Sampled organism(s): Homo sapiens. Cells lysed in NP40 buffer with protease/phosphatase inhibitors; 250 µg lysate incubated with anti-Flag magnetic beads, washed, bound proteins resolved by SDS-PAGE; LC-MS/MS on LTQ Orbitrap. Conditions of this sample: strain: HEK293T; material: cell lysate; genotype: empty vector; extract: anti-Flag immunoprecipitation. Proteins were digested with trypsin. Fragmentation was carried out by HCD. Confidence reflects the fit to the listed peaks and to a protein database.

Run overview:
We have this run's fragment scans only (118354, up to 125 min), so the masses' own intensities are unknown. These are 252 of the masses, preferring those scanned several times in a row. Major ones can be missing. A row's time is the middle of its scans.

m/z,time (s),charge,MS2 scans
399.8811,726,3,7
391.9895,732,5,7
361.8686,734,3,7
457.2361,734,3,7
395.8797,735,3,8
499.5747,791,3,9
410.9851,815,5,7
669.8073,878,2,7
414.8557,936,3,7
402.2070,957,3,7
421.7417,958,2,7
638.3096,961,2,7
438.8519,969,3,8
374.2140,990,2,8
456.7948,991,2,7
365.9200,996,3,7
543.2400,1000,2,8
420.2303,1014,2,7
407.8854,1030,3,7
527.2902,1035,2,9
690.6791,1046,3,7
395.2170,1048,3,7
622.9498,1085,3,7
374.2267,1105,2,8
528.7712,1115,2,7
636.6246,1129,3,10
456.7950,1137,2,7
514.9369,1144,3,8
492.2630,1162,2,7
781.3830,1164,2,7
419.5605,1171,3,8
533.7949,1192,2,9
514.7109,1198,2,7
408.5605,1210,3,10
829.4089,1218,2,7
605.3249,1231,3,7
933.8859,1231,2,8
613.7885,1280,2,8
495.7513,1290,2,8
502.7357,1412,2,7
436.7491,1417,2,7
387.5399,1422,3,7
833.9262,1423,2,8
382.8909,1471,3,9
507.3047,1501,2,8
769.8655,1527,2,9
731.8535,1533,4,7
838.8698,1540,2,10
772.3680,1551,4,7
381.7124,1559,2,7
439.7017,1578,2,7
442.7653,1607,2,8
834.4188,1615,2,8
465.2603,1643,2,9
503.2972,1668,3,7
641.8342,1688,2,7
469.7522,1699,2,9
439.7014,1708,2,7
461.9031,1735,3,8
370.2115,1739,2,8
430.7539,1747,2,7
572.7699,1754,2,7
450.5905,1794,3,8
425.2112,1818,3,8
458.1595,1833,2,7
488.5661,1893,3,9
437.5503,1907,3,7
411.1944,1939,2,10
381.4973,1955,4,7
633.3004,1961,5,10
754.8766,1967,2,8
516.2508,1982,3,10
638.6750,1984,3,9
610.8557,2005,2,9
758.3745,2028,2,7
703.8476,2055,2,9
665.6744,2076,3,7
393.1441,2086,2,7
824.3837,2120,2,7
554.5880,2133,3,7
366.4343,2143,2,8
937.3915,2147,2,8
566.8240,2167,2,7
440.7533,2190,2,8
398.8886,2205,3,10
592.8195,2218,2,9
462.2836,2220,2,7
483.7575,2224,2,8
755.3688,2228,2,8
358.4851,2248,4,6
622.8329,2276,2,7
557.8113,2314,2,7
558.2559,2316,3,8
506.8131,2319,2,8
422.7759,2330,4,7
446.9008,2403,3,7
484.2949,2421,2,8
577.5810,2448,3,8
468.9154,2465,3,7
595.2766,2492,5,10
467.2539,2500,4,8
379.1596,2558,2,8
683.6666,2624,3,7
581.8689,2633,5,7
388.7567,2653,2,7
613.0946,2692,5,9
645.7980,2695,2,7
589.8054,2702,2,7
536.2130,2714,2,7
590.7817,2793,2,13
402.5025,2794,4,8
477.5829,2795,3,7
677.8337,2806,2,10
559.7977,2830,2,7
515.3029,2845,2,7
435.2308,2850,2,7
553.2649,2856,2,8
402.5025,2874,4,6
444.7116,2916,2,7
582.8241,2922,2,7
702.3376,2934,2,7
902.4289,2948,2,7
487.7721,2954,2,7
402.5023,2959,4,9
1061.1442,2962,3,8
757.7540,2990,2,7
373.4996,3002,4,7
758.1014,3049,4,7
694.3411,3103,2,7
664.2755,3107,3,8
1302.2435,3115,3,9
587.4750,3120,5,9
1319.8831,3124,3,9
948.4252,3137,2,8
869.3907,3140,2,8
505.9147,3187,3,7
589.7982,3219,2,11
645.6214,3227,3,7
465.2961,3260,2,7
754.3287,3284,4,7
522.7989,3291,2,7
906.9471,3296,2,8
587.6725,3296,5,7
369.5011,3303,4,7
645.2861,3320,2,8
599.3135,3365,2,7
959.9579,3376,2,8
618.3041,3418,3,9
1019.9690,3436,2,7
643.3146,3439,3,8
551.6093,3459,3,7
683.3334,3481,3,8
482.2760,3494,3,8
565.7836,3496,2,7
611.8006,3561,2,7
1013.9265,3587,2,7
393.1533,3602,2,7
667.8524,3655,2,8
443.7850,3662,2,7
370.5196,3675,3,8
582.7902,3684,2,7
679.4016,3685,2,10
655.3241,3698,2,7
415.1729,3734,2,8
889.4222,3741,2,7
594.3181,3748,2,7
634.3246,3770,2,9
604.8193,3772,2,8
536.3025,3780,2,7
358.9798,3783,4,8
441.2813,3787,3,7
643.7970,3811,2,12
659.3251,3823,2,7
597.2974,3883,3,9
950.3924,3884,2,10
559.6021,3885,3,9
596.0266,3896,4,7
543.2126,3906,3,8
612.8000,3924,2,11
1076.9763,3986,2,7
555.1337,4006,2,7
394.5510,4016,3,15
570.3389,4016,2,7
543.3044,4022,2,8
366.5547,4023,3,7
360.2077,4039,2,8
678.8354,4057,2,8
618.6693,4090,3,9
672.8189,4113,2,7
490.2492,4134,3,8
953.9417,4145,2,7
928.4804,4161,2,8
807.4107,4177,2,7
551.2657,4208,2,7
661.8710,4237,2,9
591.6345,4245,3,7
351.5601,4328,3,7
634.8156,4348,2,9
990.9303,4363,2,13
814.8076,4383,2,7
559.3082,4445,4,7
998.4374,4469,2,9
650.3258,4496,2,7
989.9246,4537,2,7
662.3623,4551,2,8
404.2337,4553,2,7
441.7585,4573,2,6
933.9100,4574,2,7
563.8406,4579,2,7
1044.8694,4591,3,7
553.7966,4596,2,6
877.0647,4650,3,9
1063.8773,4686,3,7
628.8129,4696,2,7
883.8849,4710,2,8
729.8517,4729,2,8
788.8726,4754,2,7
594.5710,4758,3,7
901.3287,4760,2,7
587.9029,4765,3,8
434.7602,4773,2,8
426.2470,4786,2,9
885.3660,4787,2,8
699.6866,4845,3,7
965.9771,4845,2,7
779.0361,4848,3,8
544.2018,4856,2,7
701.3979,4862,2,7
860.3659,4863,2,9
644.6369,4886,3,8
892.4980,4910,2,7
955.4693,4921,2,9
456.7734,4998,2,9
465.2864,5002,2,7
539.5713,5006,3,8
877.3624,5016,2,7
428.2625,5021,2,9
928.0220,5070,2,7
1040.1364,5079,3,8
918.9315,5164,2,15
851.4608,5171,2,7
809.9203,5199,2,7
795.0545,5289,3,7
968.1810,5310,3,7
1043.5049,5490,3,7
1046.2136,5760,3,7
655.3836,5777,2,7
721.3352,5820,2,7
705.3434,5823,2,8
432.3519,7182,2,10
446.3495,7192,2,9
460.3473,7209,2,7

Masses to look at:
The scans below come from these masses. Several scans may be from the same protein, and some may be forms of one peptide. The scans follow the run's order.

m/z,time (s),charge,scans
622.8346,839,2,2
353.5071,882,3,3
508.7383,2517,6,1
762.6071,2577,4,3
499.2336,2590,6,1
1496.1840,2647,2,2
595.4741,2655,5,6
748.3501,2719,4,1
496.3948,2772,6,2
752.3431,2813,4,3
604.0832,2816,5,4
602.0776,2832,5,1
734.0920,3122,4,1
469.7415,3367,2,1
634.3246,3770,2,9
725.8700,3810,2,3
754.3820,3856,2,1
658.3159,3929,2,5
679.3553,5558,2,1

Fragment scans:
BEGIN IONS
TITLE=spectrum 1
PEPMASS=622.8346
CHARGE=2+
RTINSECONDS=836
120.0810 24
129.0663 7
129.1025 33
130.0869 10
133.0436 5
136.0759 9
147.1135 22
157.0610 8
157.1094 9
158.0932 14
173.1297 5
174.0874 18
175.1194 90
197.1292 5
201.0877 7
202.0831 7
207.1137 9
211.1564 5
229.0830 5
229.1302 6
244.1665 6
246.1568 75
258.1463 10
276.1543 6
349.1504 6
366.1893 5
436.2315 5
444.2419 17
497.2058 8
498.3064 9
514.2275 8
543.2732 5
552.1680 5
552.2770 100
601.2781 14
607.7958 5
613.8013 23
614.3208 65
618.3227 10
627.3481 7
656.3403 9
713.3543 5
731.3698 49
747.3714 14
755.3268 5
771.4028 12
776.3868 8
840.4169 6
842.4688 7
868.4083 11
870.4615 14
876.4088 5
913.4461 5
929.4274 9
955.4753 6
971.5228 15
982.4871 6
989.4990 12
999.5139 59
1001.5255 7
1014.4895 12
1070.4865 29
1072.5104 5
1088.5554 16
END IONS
Possible peptides: {"RVLEEGSVEAR": "almost certain, 99%"}
Marked peaks: 175.1194 y1; 246.1568 y2; 614.3208 p-NH3^2; 999.5139 b9; 1088.5554 y10; 971.5228 a9; 158.0932 y1-NH3; 747.3714 y7; 989.4990 y9; 771.4028 b7; 618.3227 y6; 498.3064 b4; 157.1094 y1-H2O; 627.3481 b5; 201.0877 int EA; 982.4871 b9-NH3; 229.1302 y2-NH3; 876.4088 y8

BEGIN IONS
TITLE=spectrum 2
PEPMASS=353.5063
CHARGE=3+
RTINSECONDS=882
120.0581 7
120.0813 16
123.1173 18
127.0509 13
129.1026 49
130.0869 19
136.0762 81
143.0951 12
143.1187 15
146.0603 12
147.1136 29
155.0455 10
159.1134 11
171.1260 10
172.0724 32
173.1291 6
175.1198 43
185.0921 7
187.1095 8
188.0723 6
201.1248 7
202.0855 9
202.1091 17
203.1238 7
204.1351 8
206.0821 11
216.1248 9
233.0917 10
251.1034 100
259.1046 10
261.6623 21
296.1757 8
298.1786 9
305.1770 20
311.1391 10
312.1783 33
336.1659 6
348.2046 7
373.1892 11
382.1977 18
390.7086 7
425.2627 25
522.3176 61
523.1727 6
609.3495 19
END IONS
Possible peptides: {"DYGNSPLHR": "almost certain, 99%"}
Marked peaks: 251.1034 a2; 136.0762 Y immonium; 522.3176 y4; 175.1198 y1; 312.1783 y2; 172.0724 int GN; 425.2627 y3; 261.6623 y4^2; 305.1770 y5^2; 609.3495 y5; 382.1977 y7-NH3^2; 259.1046 int GNS; 298.1786 int SPL; 296.1757 y5-H2O^2; 390.7086 y7^2; 348.2046 int PLH; 185.0921 int SP

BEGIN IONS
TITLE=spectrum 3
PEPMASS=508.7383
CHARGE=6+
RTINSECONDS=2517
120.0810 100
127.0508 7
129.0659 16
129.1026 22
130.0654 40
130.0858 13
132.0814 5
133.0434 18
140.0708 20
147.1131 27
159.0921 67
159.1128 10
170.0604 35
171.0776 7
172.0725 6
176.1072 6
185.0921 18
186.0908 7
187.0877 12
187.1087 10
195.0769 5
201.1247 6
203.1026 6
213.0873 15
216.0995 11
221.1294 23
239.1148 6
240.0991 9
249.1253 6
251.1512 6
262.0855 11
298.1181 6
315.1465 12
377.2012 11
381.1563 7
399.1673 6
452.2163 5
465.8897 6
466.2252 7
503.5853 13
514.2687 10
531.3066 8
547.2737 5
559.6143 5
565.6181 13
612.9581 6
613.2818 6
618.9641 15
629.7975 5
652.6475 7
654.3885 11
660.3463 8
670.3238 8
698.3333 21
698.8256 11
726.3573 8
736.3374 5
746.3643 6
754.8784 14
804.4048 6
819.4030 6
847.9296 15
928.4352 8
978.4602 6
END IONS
Possible peptides: {"ETWQQGNTFTC[+57.0215]SVLHEGLHNH[+57.0215]HTEK": "less likely, 15%", "ETWQQGNTFTC[+57.0215]SVLHEGLH[+57.0215]NHHTEK": "less likely, 15%", "other": "more likely than not, 70%"}
Marked peaks for the first candidate: 120.0810 F immonium; 159.0921 W immonium; 147.1131 y1; 129.1026 y1-H2O; 698.3333 y11^2; 133.0434 C(cam) immonium; 618.9641 y15^3; 847.9296 y14^2; 213.0873 b2-H2O; 754.8784 y12^2; 130.0858 y1-NH3; 503.5853 y12^3; 565.6181 y14^3; 315.1465 int WQ; 262.0855 int TC[+57.0215]; 216.0995 int NT; 377.2012 y3; 159.1128 int SV-CO; 187.1087 int SV; 514.2687 y4; 652.6475 y16^3; 466.2252 y11^3 13C; 251.1512 int LH; 399.1673 b3-H2O; 465.8897 y11^3; 804.4048 y13^2; 239.1148 int HT; 978.4602 y16^2; 203.1026 a2; 249.1253 y4-NH3^2; 746.3643 y12-NH3^2; 172.0725 int GN; 629.7975 y10^2

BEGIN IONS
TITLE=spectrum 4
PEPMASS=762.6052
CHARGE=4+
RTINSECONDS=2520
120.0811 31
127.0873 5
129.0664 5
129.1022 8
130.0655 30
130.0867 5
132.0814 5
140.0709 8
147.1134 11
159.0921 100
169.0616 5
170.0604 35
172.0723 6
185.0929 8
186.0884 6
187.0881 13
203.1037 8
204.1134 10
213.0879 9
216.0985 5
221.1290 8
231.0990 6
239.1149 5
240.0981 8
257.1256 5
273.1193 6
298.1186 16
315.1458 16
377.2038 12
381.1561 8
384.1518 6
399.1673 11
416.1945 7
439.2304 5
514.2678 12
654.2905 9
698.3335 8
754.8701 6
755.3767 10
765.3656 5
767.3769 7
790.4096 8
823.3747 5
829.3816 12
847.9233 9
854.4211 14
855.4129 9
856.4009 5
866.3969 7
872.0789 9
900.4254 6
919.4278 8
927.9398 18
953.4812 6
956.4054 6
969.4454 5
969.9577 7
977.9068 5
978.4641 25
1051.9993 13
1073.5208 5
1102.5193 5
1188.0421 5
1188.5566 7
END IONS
Possible peptides: {"ETWQQGNTFTC[+57.0215]SVLHEGLH[+57.0215]NHHTEK": "less likely, 35%", "ETWQQGNTFTC[+57.0215]SVLH[+57.0215]EGLHNHHTEK": "less likely, 25%", "ETWQQGNTFTC[+57.0215]SVLHE[+57.0215]GLHNHHTEK": "less likely, 10%", "other": "less likely, 30%"}
Marked peaks for the first candidate: 159.0921 W immonium; 120.0811 F immonium; 978.4641 y16^2; 927.9398 y15^2; 315.1458 int WQ; 1051.9993 y17^2; 377.2038 y3; 514.2678 y4; 147.1134 y1; 399.1673 b3-H2O; 755.3767 y12^2 13C; 847.9233 y14^2; 213.0879 b2-H2O; 698.3335 y11^2; 919.4278 y15-NH3^2; 129.1022 y1-H2O; 203.1037 a2; 969.9577 y16-NH3^2; 416.1945 int TWQ; 754.8701 y12^2; 172.0723 int GN; 273.1193 int GNT; 186.0884 int QG; 231.0990 b2; 216.0985 int NT; 257.1256 int QQ; 130.0867 y1-NH3; 1102.5193 y18^2; 765.3656 y6; 239.1149 int HT

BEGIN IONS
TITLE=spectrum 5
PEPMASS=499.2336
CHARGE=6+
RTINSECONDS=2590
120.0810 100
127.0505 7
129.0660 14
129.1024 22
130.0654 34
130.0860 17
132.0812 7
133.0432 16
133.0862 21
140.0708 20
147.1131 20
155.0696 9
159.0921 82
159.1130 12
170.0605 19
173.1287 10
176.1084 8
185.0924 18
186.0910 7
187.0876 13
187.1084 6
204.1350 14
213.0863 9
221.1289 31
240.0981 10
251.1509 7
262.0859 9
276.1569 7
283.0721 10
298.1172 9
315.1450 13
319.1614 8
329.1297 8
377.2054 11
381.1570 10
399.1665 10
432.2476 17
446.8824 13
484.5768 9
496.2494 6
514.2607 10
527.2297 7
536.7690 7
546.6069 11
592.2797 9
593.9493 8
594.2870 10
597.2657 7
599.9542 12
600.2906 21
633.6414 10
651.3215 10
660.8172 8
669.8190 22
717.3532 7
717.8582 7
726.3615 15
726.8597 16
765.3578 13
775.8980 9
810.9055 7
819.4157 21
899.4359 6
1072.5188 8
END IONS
Possible peptides: {"ETWQQGNTFTC[+57.0215]SVLHEGLHNHHTEK": "almost certain, 99%"}
Marked peaks: 120.0810 F immonium; 159.0921 W immonium; 669.8190 y11^2; 129.1024 y1-H2O; 600.2906 y15^3 13C; 819.4157 y14^2; 147.1131 y1; 130.0860 y1-NH3; 133.0432 C(cam) immonium; 726.8597 y12^2 13C; 726.3615 y12^2; 315.1450 int WQ; 765.3578 y6; 446.8824 y11^3; 159.1130 int SV-CO; 599.9542 y15^3; 377.2054 y3; 546.6069 y14^3; 633.6414 y16^3; 651.3215 y5; 514.2607 y4; 399.1665 b3-H2O; 213.0863 b2-H2O; 484.5768 y12^3; 262.0859 int TC[+57.0215]; 592.2797 y10-H2O^2; 775.8980 y13^2; 1072.5188 y9; 660.8172 y11-H2O^2; 251.1509 int LH; 717.8582 y12-NH3^2; 536.7690 y9^2; 810.9055 y14-NH3^2; 717.3532 y12-H2O^2; 276.1569 y2; 527.2297 b4-H2O; 187.1084 int SV; 899.4359 y15^2; 496.2494 y4-H2O

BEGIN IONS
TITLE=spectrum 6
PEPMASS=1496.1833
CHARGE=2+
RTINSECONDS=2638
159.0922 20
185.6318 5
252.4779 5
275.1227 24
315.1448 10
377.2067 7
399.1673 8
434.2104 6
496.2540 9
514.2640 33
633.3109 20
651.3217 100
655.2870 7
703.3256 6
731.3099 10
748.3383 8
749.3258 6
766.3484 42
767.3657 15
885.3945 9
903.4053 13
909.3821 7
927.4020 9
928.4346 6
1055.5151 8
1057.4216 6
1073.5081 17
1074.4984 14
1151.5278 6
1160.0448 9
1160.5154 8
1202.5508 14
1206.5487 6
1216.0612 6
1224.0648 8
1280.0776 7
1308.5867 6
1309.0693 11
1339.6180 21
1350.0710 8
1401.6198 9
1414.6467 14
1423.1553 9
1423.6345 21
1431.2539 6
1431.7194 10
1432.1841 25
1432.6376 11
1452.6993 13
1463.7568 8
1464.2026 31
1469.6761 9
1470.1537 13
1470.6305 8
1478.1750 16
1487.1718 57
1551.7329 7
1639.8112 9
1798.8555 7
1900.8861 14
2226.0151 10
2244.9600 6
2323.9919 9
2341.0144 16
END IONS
Against scan 5, the neutral mass is about 0.99 Da heavier. The peaks in common include that scan's y3, y4 and y5. Shifted by that mass: scan 5's y6 to 766.3484, y9 to 1073.5081.
Possible peptides: {"ETWQQGNTFTC[+57.0215]SVLHEGLHN[+0.9840]HHTEK": "almost certain, 99%"}
Marked peaks: 651.3217 y5; 1487.1718 p-H2O^2; 766.3484 y6; 514.2640 y4; 1339.6180 y11; 633.3109 y5-H2O; 159.0922 W immonium; 1073.5081 y9; 2341.0144 b20; 1074.4984 y18^2; 1202.5508 y10; 903.4053 y7; 1452.6993 y12; 2226.0151 b19; 315.1448 int WQ; 885.3945 y7-H2O; 1423.1553 y24-NH3^2; 1160.0448 y20^2; 2323.9919 b20-NH3; 496.2540 y4-H2O; 927.4020 b8-H2O; 1224.0648 y21^2; 1055.5151 y9-H2O; 1350.0710 b23-NH3^2; 399.1673 b3-H2O; 748.3383 y6-H2O; 655.2870 b5-H2O; 1798.8555 y15; 377.2067 y3; 749.3258 y6-NH3; 1151.5278 y20-NH3^2

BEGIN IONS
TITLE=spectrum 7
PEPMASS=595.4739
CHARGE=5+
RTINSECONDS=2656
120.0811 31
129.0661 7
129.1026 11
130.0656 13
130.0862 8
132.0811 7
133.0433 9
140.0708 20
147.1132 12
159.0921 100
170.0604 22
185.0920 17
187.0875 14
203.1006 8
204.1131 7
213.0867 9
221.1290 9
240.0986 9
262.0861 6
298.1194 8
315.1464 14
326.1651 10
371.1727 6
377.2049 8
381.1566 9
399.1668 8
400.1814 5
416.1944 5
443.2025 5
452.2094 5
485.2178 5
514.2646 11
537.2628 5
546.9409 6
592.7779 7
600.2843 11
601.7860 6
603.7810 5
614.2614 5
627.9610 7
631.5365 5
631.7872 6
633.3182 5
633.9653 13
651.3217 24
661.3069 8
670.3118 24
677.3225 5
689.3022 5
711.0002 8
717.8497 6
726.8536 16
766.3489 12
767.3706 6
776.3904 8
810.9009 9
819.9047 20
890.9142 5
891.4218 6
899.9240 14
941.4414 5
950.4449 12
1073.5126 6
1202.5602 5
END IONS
Compared with scan 5, this peptide measures about 17.02 Da lighter. Recurring here: that scan's y1, y3, y4 and y5. Shifted by that mass, divided by the ion's charge: that scan's y11^2 to 661.3069, y12^2 to 717.8497, y14^2 to 810.9009, y15^2 to 890.9142, y16^3 to 627.9610.
Possible peptides: {"ETWQQGNTFTC[+57.0215]SVLHEGLHN[-17.0265]HHTEK": "more likely than not, 70%", "other": "less likely, 30%"}
Marked peaks: 159.0921 W immonium; 120.0811 F immonium; 651.3217 y5; 315.1464 int WQ; 147.1132 y1; 129.1026 y1-H2O; 514.2646 y4; 326.1651 y5^2; 133.0433 C(cam) immonium; 810.9009 y14^2; 213.0867 b2-H2O; 377.2049 y3; 399.1668 b3-H2O; 130.0862 y1-NH3; 203.1006 a2; 661.3069 y11^2; 627.9610 y16^3; 592.7779 y10^2; 891.4218 y15^2 13C; 717.8497 y12^2; 262.0861 int TC[+57.0215]; 941.4414 y16^2; 416.1944 int TWQ; 890.9142 y15^2; 443.2025 y7^2; 633.3182 y5-H2O

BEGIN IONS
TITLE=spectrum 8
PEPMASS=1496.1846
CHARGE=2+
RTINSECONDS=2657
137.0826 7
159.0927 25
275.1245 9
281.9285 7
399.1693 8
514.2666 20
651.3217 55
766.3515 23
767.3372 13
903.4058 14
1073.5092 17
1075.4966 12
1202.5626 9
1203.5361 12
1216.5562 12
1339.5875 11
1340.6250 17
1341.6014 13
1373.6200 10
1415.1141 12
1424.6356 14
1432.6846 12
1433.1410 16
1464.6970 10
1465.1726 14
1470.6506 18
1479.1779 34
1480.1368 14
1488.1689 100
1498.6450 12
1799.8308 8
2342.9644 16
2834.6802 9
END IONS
Same precursor as scan 6 and at about the same time. Recurring here: scan 6's y4, y5, y6, y7, y9 and y10.
Possible peptides: {"ETWQQGNTFTC[+57.0215]SVLHEGLHN[+0.9840]HHTEK": "highly likely, 90%"}
Marked peaks: 651.3217 y5; 159.0927 W immonium; 766.3515 y6; 514.2666 y4; 1073.5092 y9; 903.4058 y7; 1339.5875 y11; 1202.5626 y10; 399.1693 b3-H2O

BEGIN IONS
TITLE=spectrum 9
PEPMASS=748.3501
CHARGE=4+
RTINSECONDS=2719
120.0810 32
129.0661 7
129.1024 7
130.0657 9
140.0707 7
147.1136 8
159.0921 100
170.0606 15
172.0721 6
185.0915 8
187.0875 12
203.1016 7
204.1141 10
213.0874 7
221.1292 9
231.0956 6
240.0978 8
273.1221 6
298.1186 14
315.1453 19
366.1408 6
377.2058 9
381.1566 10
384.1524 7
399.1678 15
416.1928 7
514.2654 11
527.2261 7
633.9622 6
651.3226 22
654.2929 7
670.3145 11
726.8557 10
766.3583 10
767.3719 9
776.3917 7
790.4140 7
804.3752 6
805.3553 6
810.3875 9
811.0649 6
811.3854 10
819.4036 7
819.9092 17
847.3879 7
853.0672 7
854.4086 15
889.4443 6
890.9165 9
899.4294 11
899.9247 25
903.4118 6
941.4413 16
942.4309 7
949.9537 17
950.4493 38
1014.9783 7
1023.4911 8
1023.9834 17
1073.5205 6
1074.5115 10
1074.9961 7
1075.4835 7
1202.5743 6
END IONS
The same neutral mass as scan 5, at another charge, but 2 min later. The peaks in common include scan 5's y1, y3, y4, y5, y14^2 and y15^2.
Possible peptides: {"ETWQQGNTFTC[+57.0215]SVLHEGLHNHHTEK": "highly likely, 90%"}
Marked peaks: 159.0921 W immonium; 120.0810 F immonium; 651.3226 y5; 315.1453 int WQ; 949.9537 y16^2; 941.4413 y16-NH3^2; 399.1678 b3-H2O; 514.2654 y4; 899.4294 y15^2; 377.2058 y3; 890.9165 y15-NH3^2; 130.0657 y2-NH3^2; 767.3719 y13-NH3^2; 147.1136 y1; 1023.4911 y17^2; 213.0874 b2-H2O; 1014.9783 y17-NH3^2; 416.1928 int TWQ; 203.1016 a2; 527.2261 b4-H2O; 819.4036 y14^2; 129.1024 y1-H2O; 231.0956 b2; 273.1221 int GNT; 172.0721 int GN

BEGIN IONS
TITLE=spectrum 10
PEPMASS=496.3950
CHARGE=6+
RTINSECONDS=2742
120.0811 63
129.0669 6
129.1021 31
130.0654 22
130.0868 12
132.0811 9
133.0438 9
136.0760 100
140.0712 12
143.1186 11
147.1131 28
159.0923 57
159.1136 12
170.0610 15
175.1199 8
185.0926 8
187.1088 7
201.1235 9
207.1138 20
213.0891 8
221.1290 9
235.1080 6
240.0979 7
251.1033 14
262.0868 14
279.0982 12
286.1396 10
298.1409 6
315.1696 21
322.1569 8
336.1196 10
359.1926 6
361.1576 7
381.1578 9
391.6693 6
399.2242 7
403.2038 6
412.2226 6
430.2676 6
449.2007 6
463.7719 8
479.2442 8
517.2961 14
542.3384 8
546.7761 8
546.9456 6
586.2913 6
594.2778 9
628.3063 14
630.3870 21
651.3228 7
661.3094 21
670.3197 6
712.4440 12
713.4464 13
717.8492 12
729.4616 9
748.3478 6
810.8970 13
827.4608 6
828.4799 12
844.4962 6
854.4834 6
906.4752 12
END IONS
Possible peptides: {"ETWQQGNTFTC[+57.0215]SVLHEGLHN[-17.0265]HHTEK": "about even, 40%", "other": "about even, 60%"}
Marked peaks: 120.0811 F immonium; 159.0923 W immonium; 129.1021 y1-H2O; 147.1131 y1; 661.3094 y11^2; 810.8970 y14^2; 130.0868 y1-NH3; 717.8492 y12^2; 594.2778 y15^3; 133.0438 C(cam) immonium; 213.0891 b2-H2O; 651.3228 y5; 359.1926 y3-H2O; 748.3478 y6

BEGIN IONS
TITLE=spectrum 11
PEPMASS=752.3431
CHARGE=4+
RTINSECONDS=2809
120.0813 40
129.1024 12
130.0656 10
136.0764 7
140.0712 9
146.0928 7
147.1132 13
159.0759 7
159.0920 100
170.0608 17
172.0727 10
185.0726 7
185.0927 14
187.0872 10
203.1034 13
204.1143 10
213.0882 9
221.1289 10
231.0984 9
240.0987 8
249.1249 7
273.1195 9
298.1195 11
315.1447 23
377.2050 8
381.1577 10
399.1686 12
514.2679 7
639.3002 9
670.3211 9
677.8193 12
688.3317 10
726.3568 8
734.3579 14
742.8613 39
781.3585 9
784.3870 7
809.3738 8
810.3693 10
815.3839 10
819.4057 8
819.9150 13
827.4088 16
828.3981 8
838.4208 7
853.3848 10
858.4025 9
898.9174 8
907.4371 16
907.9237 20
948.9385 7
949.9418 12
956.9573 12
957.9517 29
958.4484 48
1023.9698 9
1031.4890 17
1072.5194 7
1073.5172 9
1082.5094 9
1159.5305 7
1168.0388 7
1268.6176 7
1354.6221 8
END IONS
Possible peptides: {"ETWQQGNTFTC[+57.0215]SVLH[+15.9949]EGLHNHHTEK": "less likely, 25%", "ETWQQGNTFTC[+57.0215]SVLHEGLHNH[+15.9949]HTEK": "less likely, 10%", "other": "more likely than not, 65%"}
Marked peaks for the first candidate: 159.0920 W immonium; 958.4484 y16^2 13C; 120.0813 F immonium; 957.9517 y16^2; 315.1447 int WQ; 1031.4890 y17^2; 907.4371 y15^2; 827.4088 y14^2; 734.3579 y12^2; 147.1132 y1; 203.1034 a2; 129.1024 y1-H2O; 399.1686 b3-H2O; 677.8193 y11^2; 130.0656 y2-NH3^2; 172.0727 int GN; 231.0984 b2; 273.1195 int GNT; 1073.5172 y9 13C; 213.0882 b2-H2O; 377.2050 y3; 898.9174 y15-NH3^2; 1354.6221 y11; 249.1249 y4-NH3^2; 1072.5194 y9; 514.2679 y4; 948.9385 y16-H2O^2

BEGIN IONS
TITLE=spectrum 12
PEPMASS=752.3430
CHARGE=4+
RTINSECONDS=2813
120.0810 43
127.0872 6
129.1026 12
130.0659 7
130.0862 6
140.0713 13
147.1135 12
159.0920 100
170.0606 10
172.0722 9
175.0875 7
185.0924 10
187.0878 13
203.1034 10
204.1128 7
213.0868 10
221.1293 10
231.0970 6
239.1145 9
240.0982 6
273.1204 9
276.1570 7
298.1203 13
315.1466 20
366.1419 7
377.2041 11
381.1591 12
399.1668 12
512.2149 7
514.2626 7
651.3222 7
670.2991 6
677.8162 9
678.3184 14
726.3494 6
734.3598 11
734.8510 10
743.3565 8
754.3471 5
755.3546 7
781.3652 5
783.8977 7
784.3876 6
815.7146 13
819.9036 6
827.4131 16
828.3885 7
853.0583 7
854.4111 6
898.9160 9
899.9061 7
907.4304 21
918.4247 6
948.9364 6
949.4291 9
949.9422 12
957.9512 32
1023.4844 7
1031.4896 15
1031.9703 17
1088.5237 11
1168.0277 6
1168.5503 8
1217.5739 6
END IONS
Possible peptides: {"ETWQQGNTFTC[+57.0215]SVLHEGLHNH[+15.9949]HTEK": "about even, 40%", "ETWQQGNTFTC[+57.0215]SVLHEGLH[+15.9949]NHHTEK": "less likely, 25%", "other": "less likely, 35%"}
Marked peaks for the first candidate: 159.0920 W immonium; 120.0810 F immonium; 957.9512 y16^2; 907.4304 y15^2; 315.1466 int WQ; 827.4131 y14^2; 1031.4896 y8; 678.3184 y11^2 13C; 129.1026 y1-H2O; 399.1668 b3-H2O; 147.1135 y1; 734.3598 y12^2; 1088.5237 y9; 377.2041 y3; 203.1034 a2; 213.0868 b2-H2O; 949.4291 y16-NH3^2; 898.9160 y15-NH3^2; 273.1204 int GNT; 172.0722 int GN; 677.8162 y11^2; 239.1145 int HT; 130.0659 y2-NH3^2; 514.2626 y4; 276.1570 y2; 783.8977 y13^2; 1217.5739 y10; 948.9364 y16-H2O^2; 130.0862 y1-NH3; 918.4247 y7; 231.0970 b2; 781.3652 y6

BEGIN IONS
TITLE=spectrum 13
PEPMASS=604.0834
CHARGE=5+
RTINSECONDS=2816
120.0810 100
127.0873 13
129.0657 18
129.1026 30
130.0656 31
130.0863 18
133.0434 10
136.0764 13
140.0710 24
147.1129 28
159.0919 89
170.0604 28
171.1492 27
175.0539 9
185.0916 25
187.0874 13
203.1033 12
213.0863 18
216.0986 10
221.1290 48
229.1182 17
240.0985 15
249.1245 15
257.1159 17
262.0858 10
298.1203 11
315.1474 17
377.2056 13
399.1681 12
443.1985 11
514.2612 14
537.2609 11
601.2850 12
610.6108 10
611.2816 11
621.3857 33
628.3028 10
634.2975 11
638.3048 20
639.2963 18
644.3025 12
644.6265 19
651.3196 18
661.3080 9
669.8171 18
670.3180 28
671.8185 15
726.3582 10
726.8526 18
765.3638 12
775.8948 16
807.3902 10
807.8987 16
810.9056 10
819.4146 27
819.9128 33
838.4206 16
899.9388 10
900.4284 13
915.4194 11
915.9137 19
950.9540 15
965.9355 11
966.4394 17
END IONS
Possible peptides: {"[+26.0157]-ETWQQGNTFTC[+57.0215]SVLHEGLHNHHTEK": "about even, 45%", "other": "about even, 55%"}
Marked peaks: 120.0810 F immonium; 159.0919 W immonium; 819.9128 y14^2 13C; 130.0656 y2-NH3^2; 129.1026 y1-H2O; 147.1129 y1; 670.3180 y11^2 13C; 819.4146 y14^2; 669.8171 y11^2; 651.3196 y5; 130.0863 y1-NH3; 229.1182 a2; 315.1474 int WQ; 257.1159 b2; 775.8948 y13^2; 249.1245 y4-NH3^2; 514.2612 y4; 377.2056 y3; 765.3638 y6; 601.2850 y10^2; 443.1985 b3; 634.2975 y5-NH3; 726.3582 y12^2; 262.0858 int TC[+57.0215]; 133.0434 C(cam) immonium; 810.9056 y14-NH3^2; 216.0986 int NT; 661.3080 y11-NH3^2

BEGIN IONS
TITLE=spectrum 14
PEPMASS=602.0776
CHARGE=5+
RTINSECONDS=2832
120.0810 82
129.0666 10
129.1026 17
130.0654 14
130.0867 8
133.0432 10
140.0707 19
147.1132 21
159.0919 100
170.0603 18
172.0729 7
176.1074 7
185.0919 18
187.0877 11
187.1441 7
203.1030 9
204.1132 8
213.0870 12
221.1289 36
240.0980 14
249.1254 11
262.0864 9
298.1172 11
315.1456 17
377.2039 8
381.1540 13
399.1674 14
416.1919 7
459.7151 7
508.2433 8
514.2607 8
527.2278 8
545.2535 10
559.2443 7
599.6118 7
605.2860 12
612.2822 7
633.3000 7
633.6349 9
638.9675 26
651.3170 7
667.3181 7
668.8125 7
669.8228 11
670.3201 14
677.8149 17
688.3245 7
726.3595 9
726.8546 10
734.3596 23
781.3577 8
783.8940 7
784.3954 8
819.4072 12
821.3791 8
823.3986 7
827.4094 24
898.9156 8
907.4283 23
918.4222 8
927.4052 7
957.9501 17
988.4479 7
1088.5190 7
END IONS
Against scan 9, this peptide measures about 15.98 Da heavier. Recurring here: scan 9's y1, y3 and y4. Moved by the same mass, divided by the ion's charge: that scan's y5 to 667.3181, y14^2 to 827.4094, y15^2 to 907.4283, y16^2 to 957.9501.
Possible peptides: {"ETWQQGNTFTC[+57.0215]SVLHEGLHNH[+15.9949]HTEK": "more likely than not, 65%", "ETWQQGNTFTC[+57.0215]SVLHEGLHNHH[+15.9949]TEK": "less likely, 5%", "other": "less likely, 30%"}
Marked peaks for the first candidate: 159.0919 W immonium; 120.0810 F immonium; 638.9675 y16^3; 827.4094 y14^2; 734.3596 y12^2; 907.4283 y15^2; 147.1132 y1; 677.8149 y11^2; 957.9501 y16^2; 315.1456 int WQ; 129.1026 y1-H2O; 399.1674 b3-H2O; 213.0870 b2-H2O; 605.2860 y15^3; 249.1254 y4-NH3^2; 133.0432 C(cam) immonium; 203.1030 a2; 262.0864 int TC[+57.0215]; 784.3954 y13^2 13C; 821.3791 y21^3; 377.2039 y3; 527.2278 b4-H2O; 781.3577 y6; 898.9156 y15-NH3^2; 130.0867 y1-NH3; 514.2607 y4; 918.4222 y7; 783.8940 y13^2; 416.1919 int TWQ; 927.4052 b8-H2O; 668.8125 y11-H2O^2; 172.0729 int GN; 1088.5190 y9; 459.7151 y7^2; 988.4479 b17^2; 667.3181 y5

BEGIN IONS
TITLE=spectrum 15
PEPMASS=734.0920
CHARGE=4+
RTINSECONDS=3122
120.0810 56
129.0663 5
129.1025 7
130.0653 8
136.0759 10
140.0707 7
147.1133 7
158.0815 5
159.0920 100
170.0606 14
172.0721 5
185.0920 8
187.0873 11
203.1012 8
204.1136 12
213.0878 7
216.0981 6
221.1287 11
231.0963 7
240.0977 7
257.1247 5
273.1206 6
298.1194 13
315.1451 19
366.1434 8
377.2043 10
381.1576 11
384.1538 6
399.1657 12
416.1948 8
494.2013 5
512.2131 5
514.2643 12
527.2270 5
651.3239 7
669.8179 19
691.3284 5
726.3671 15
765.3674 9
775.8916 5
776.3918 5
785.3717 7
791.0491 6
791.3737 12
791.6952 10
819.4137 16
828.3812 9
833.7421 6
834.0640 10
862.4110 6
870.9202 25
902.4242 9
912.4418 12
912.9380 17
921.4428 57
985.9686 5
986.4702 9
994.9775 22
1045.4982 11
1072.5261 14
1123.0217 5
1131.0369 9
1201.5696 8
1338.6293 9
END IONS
Compared with scan 5, the neutral mass is about 57.02 Da lighter. The peaks in common include that scan's y4, y5, y6, y9, y11^2, y12^2, y13^2 and y14^2. Shifted by that mass, divided by the ion's charge: scan 5's y15^2 to 870.9202.
Possible peptides: {"ETWQQGNTFTCSVLHEGLHNHHTEK": "almost certain, 99%"}
Marked peaks: 159.0920 W immonium; 921.4428 y16^2; 120.0810 F immonium; 870.9202 y15^2; 994.9775 y17^2; 669.8179 y11^2; 315.1451 int WQ; 912.9380 y16-NH3^2; 819.4137 y14^2; 726.3671 y12^2; 1072.5261 y9; 514.2643 y4; 399.1657 b3-H2O; 912.4418 y16-H2O^2; 1045.4982 y18^2; 377.2043 y3; 1338.6293 y11; 1131.0369 y20^2; 902.4242 y7; 986.4702 y17-NH3^2; 765.3674 y6; 1201.5696 y10; 416.1948 int TWQ; 203.1012 a2; 213.0878 b2-H2O; 147.1133 y1; 129.1025 y1-H2O; 651.3239 y5; 231.0963 b2; 862.4110 y15-NH3^2; 273.1206 int GNT; 216.0981 int NT; 172.0721 int GN; 776.3918 y13^2 13C; 527.2270 b4-H2O; 257.1247 int QQ; 985.9686 y17-H2O^2; 775.8916 y13^2

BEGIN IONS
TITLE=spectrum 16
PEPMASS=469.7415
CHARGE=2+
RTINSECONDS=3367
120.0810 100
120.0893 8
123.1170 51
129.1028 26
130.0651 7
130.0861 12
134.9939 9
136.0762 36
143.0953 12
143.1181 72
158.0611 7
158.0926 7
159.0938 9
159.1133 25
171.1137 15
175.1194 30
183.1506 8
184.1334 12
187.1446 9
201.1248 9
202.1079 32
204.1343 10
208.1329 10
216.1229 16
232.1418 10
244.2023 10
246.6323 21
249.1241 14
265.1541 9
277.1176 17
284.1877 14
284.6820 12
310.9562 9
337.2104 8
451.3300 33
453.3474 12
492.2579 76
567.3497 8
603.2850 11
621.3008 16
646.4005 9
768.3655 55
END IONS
Possible peptides: {"GIFEP[+15.9949]FGR": "more likely than not, 75%", "other": "less likely, 25%"}
Marked peaks: 120.0810 F immonium; 492.2579 y4; 143.1181 a2; 768.3655 y6; 175.1194 y1; 246.6323 y4^2; 277.1176 int FE; 621.3008 y5; 171.1137 b2; 249.1241 int FE-CO; 603.2850 y5-H2O; 232.1418 y2; 158.0926 y1-NH3

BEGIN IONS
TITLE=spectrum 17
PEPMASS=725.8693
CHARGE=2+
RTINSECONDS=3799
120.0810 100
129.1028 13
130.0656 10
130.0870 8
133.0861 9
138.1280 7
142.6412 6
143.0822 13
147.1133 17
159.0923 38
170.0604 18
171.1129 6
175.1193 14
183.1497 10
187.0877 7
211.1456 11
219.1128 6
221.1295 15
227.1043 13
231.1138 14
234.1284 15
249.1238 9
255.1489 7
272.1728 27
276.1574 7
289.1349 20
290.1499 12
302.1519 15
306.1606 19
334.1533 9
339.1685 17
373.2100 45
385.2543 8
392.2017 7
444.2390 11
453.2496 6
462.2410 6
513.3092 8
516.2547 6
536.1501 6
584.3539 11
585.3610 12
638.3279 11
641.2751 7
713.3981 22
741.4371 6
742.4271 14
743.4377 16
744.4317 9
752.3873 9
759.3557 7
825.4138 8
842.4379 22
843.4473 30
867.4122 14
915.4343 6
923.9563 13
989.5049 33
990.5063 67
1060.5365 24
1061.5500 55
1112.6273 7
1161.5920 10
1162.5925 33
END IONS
Possible peptides: {"AAFTAFEEAQLPR": "almost certain, 99%"}
Marked peaks: 120.0810 F immonium; 989.5049 y8; 272.1728 y2; 1060.5365 y9; 842.4379 y7; 713.3981 y6; 175.1193 y1; 143.0822 b2; 290.1499 b3; 584.3539 y5; 1161.5920 y10; 385.2543 y3; 825.4138 y7-NH3; 513.3092 y4; 255.1489 y2-NH3; 462.2410 b5

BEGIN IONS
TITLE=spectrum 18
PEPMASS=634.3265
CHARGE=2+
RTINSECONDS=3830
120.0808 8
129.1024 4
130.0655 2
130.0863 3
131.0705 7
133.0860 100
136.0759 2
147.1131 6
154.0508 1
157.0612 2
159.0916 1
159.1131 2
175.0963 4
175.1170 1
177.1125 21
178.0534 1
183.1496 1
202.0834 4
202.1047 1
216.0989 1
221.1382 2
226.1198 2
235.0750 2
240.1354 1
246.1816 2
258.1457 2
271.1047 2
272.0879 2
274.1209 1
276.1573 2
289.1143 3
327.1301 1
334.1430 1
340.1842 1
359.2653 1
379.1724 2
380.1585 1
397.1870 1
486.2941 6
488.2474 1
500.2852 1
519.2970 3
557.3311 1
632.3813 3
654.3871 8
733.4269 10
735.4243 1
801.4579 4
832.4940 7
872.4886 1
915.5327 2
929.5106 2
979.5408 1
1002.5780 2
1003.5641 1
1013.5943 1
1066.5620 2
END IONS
Possible peptides: {"SNSM[+15.9949]VTLGCLVK": "almost certain, 99%"}
Marked peaks: 733.4269 y7; 832.4940 y8; 147.1131 y1; 129.1024 y1-H2O; 202.0834 b2; 519.2970 y5; 632.3813 y6; 130.0863 y1-NH3; 289.1143 b3; 1066.5620 y10; 271.1047 b3-H2O; 246.1816 y2; 915.5327 y9-CH4SO; 272.0879 b3-NH3; 979.5408 y9; 359.2653 y3

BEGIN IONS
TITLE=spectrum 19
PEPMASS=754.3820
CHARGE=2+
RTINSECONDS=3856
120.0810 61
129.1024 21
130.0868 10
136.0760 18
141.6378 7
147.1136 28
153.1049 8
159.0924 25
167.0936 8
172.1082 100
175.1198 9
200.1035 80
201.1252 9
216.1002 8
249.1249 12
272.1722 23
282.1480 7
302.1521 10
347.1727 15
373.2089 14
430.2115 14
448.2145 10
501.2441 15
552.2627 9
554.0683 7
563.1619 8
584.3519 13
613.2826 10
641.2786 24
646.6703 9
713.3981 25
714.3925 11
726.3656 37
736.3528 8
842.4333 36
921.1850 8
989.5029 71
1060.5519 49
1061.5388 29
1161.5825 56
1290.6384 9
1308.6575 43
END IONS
Relative to scan 17, this peptide measures about 57.03 Da heavier. Recurring here: scan 17's y1, y2, y5, y6, y7, y8, y9 and y10. Shifted by that mass: scan 17's b2 to 200.1035, b3 to 347.1727.
Possible peptides: {"[+57.0215]-AAFTAFEEAQLPR": "more likely than not, 70%", "other": "less likely, 30%"}
Marked peaks: 172.1082 a2; 200.1035 b2; 989.5029 y8; 120.0810 F immonium; 1161.5825 y10; 1060.5519 y9; 1308.6575 y11; 842.4333 y7; 713.3981 y6; 272.1722 y2; 501.2441 b5-H2O; 347.1727 b3; 430.2115 b4-H2O; 584.3519 y5; 249.1249 int FT; 448.2145 b4; 175.1198 y1; 1290.6384 y11-H2O

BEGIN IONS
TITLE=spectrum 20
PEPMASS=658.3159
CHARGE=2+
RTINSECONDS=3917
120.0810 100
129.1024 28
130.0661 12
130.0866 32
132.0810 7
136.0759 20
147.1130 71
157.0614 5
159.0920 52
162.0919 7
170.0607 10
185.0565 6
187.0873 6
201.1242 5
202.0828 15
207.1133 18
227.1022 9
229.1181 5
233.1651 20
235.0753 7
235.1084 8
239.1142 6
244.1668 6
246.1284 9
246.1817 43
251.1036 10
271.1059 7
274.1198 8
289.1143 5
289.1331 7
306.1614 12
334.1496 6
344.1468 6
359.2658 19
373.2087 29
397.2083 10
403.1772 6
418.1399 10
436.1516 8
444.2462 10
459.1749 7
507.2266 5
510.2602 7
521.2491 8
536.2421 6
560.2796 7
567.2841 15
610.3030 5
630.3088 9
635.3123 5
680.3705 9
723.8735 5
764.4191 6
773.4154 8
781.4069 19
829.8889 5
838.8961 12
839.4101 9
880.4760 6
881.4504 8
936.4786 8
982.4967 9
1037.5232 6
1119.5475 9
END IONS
Relative to scan 18, this peptide measures about 47.98 Da heavier. The peaks in common include that scan's b2, b3, y1, y2 and y3. Shifted by that mass: that scan's y5 to 567.2841, y6 to 680.3705, y7 to 781.4069, y8 to 880.4760.
Possible peptides: {"SNSM[+15.9949]VTLGC[+47.9847]LVK": "highly likely, 90%"}
Marked peaks: 147.1130 y1; 246.1817 y2; 130.0866 y1-NH3; 129.1024 y1-H2O; 359.2658 y3; 781.4069 y7; 202.0828 b2; 567.2841 y5; 418.1399 b4-H2O; 680.3705 y6; 436.1516 b4; 510.2602 y4; 271.1059 b3-H2O; 185.0565 b2-NH3; 880.4760 y8; 289.1143 b3

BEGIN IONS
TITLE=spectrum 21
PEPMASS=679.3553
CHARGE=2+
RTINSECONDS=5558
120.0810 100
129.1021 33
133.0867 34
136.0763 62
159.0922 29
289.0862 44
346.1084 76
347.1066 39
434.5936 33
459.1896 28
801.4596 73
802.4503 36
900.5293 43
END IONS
Possible peptides: unknown

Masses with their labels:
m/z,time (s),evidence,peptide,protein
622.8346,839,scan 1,RVLEEGSVEAR,CCDC124
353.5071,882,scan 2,DYGNSPLHR,PTBP1
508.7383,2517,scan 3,ETWQQGNTFTC[+57.0215]SVLHEGLHNH[+57.0215]HTEK (only a guess),-
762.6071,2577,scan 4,ETWQQGNTFTC[+57.0215]SVLHEGLH[+57.0215]NHHTEK (only a guess),-
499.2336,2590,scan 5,ETWQQGNTFTC[+57.0215]SVLHEGLHNHHTEK,-
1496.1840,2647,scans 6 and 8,ETWQQGNTFTC[+57.0215]SVLHEGLHN[+0.9840]HHTEK,-
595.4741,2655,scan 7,ETWQQGNTFTC[+57.0215]SVLHEGLHN[-17.0265]HHTEK (uncertain),-
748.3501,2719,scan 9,ETWQQGNTFTC[+57.0215]SVLHEGLHNHHTEK,-
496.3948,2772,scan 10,ETWQQGNTFTC[+57.0215]SVLHEGLHN[-17.0265]HHTEK (only a guess),-
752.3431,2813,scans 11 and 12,ETWQQGNTFTC[+57.0215]SVLHEGLHNH[+15.9949]HTEK (only a guess),-
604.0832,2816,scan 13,[+26.0157]-ETWQQGNTFTC[+57.0215]SVLHEGLHNHHTEK (only a guess),-
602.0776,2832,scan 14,ETWQQGNTFTC[+57.0215]SVLHEGLHNH[+15.9949]HTEK (uncertain),-
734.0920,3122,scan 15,ETWQQGNTFTCSVLHEGLHNHHTEK,-
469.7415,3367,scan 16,GIFEP[+15.9949]FGR (uncertain),"RBM39, if the peptide is right"
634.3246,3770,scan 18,SNSM[+15.9949]VTLGCLVK,-
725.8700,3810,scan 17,AAFTAFEEAQLPR,CCDC124
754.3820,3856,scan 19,[+57.0215]-AAFTAFEEAQLPR (uncertain),"CCDC124, if the peptide is right"
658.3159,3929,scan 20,SNSM[+15.9949]VTLGC[+47.9847]LVK,-
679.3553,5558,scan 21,unknown,-

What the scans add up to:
- Scans 1 and 17: 2 peptides of Coiled-coil domain-containing protein 124 (CCDC124, Q96CT7). These scans cover residues 135-145 and 171-183 of its 223 residues. Scan 19 may belong here too.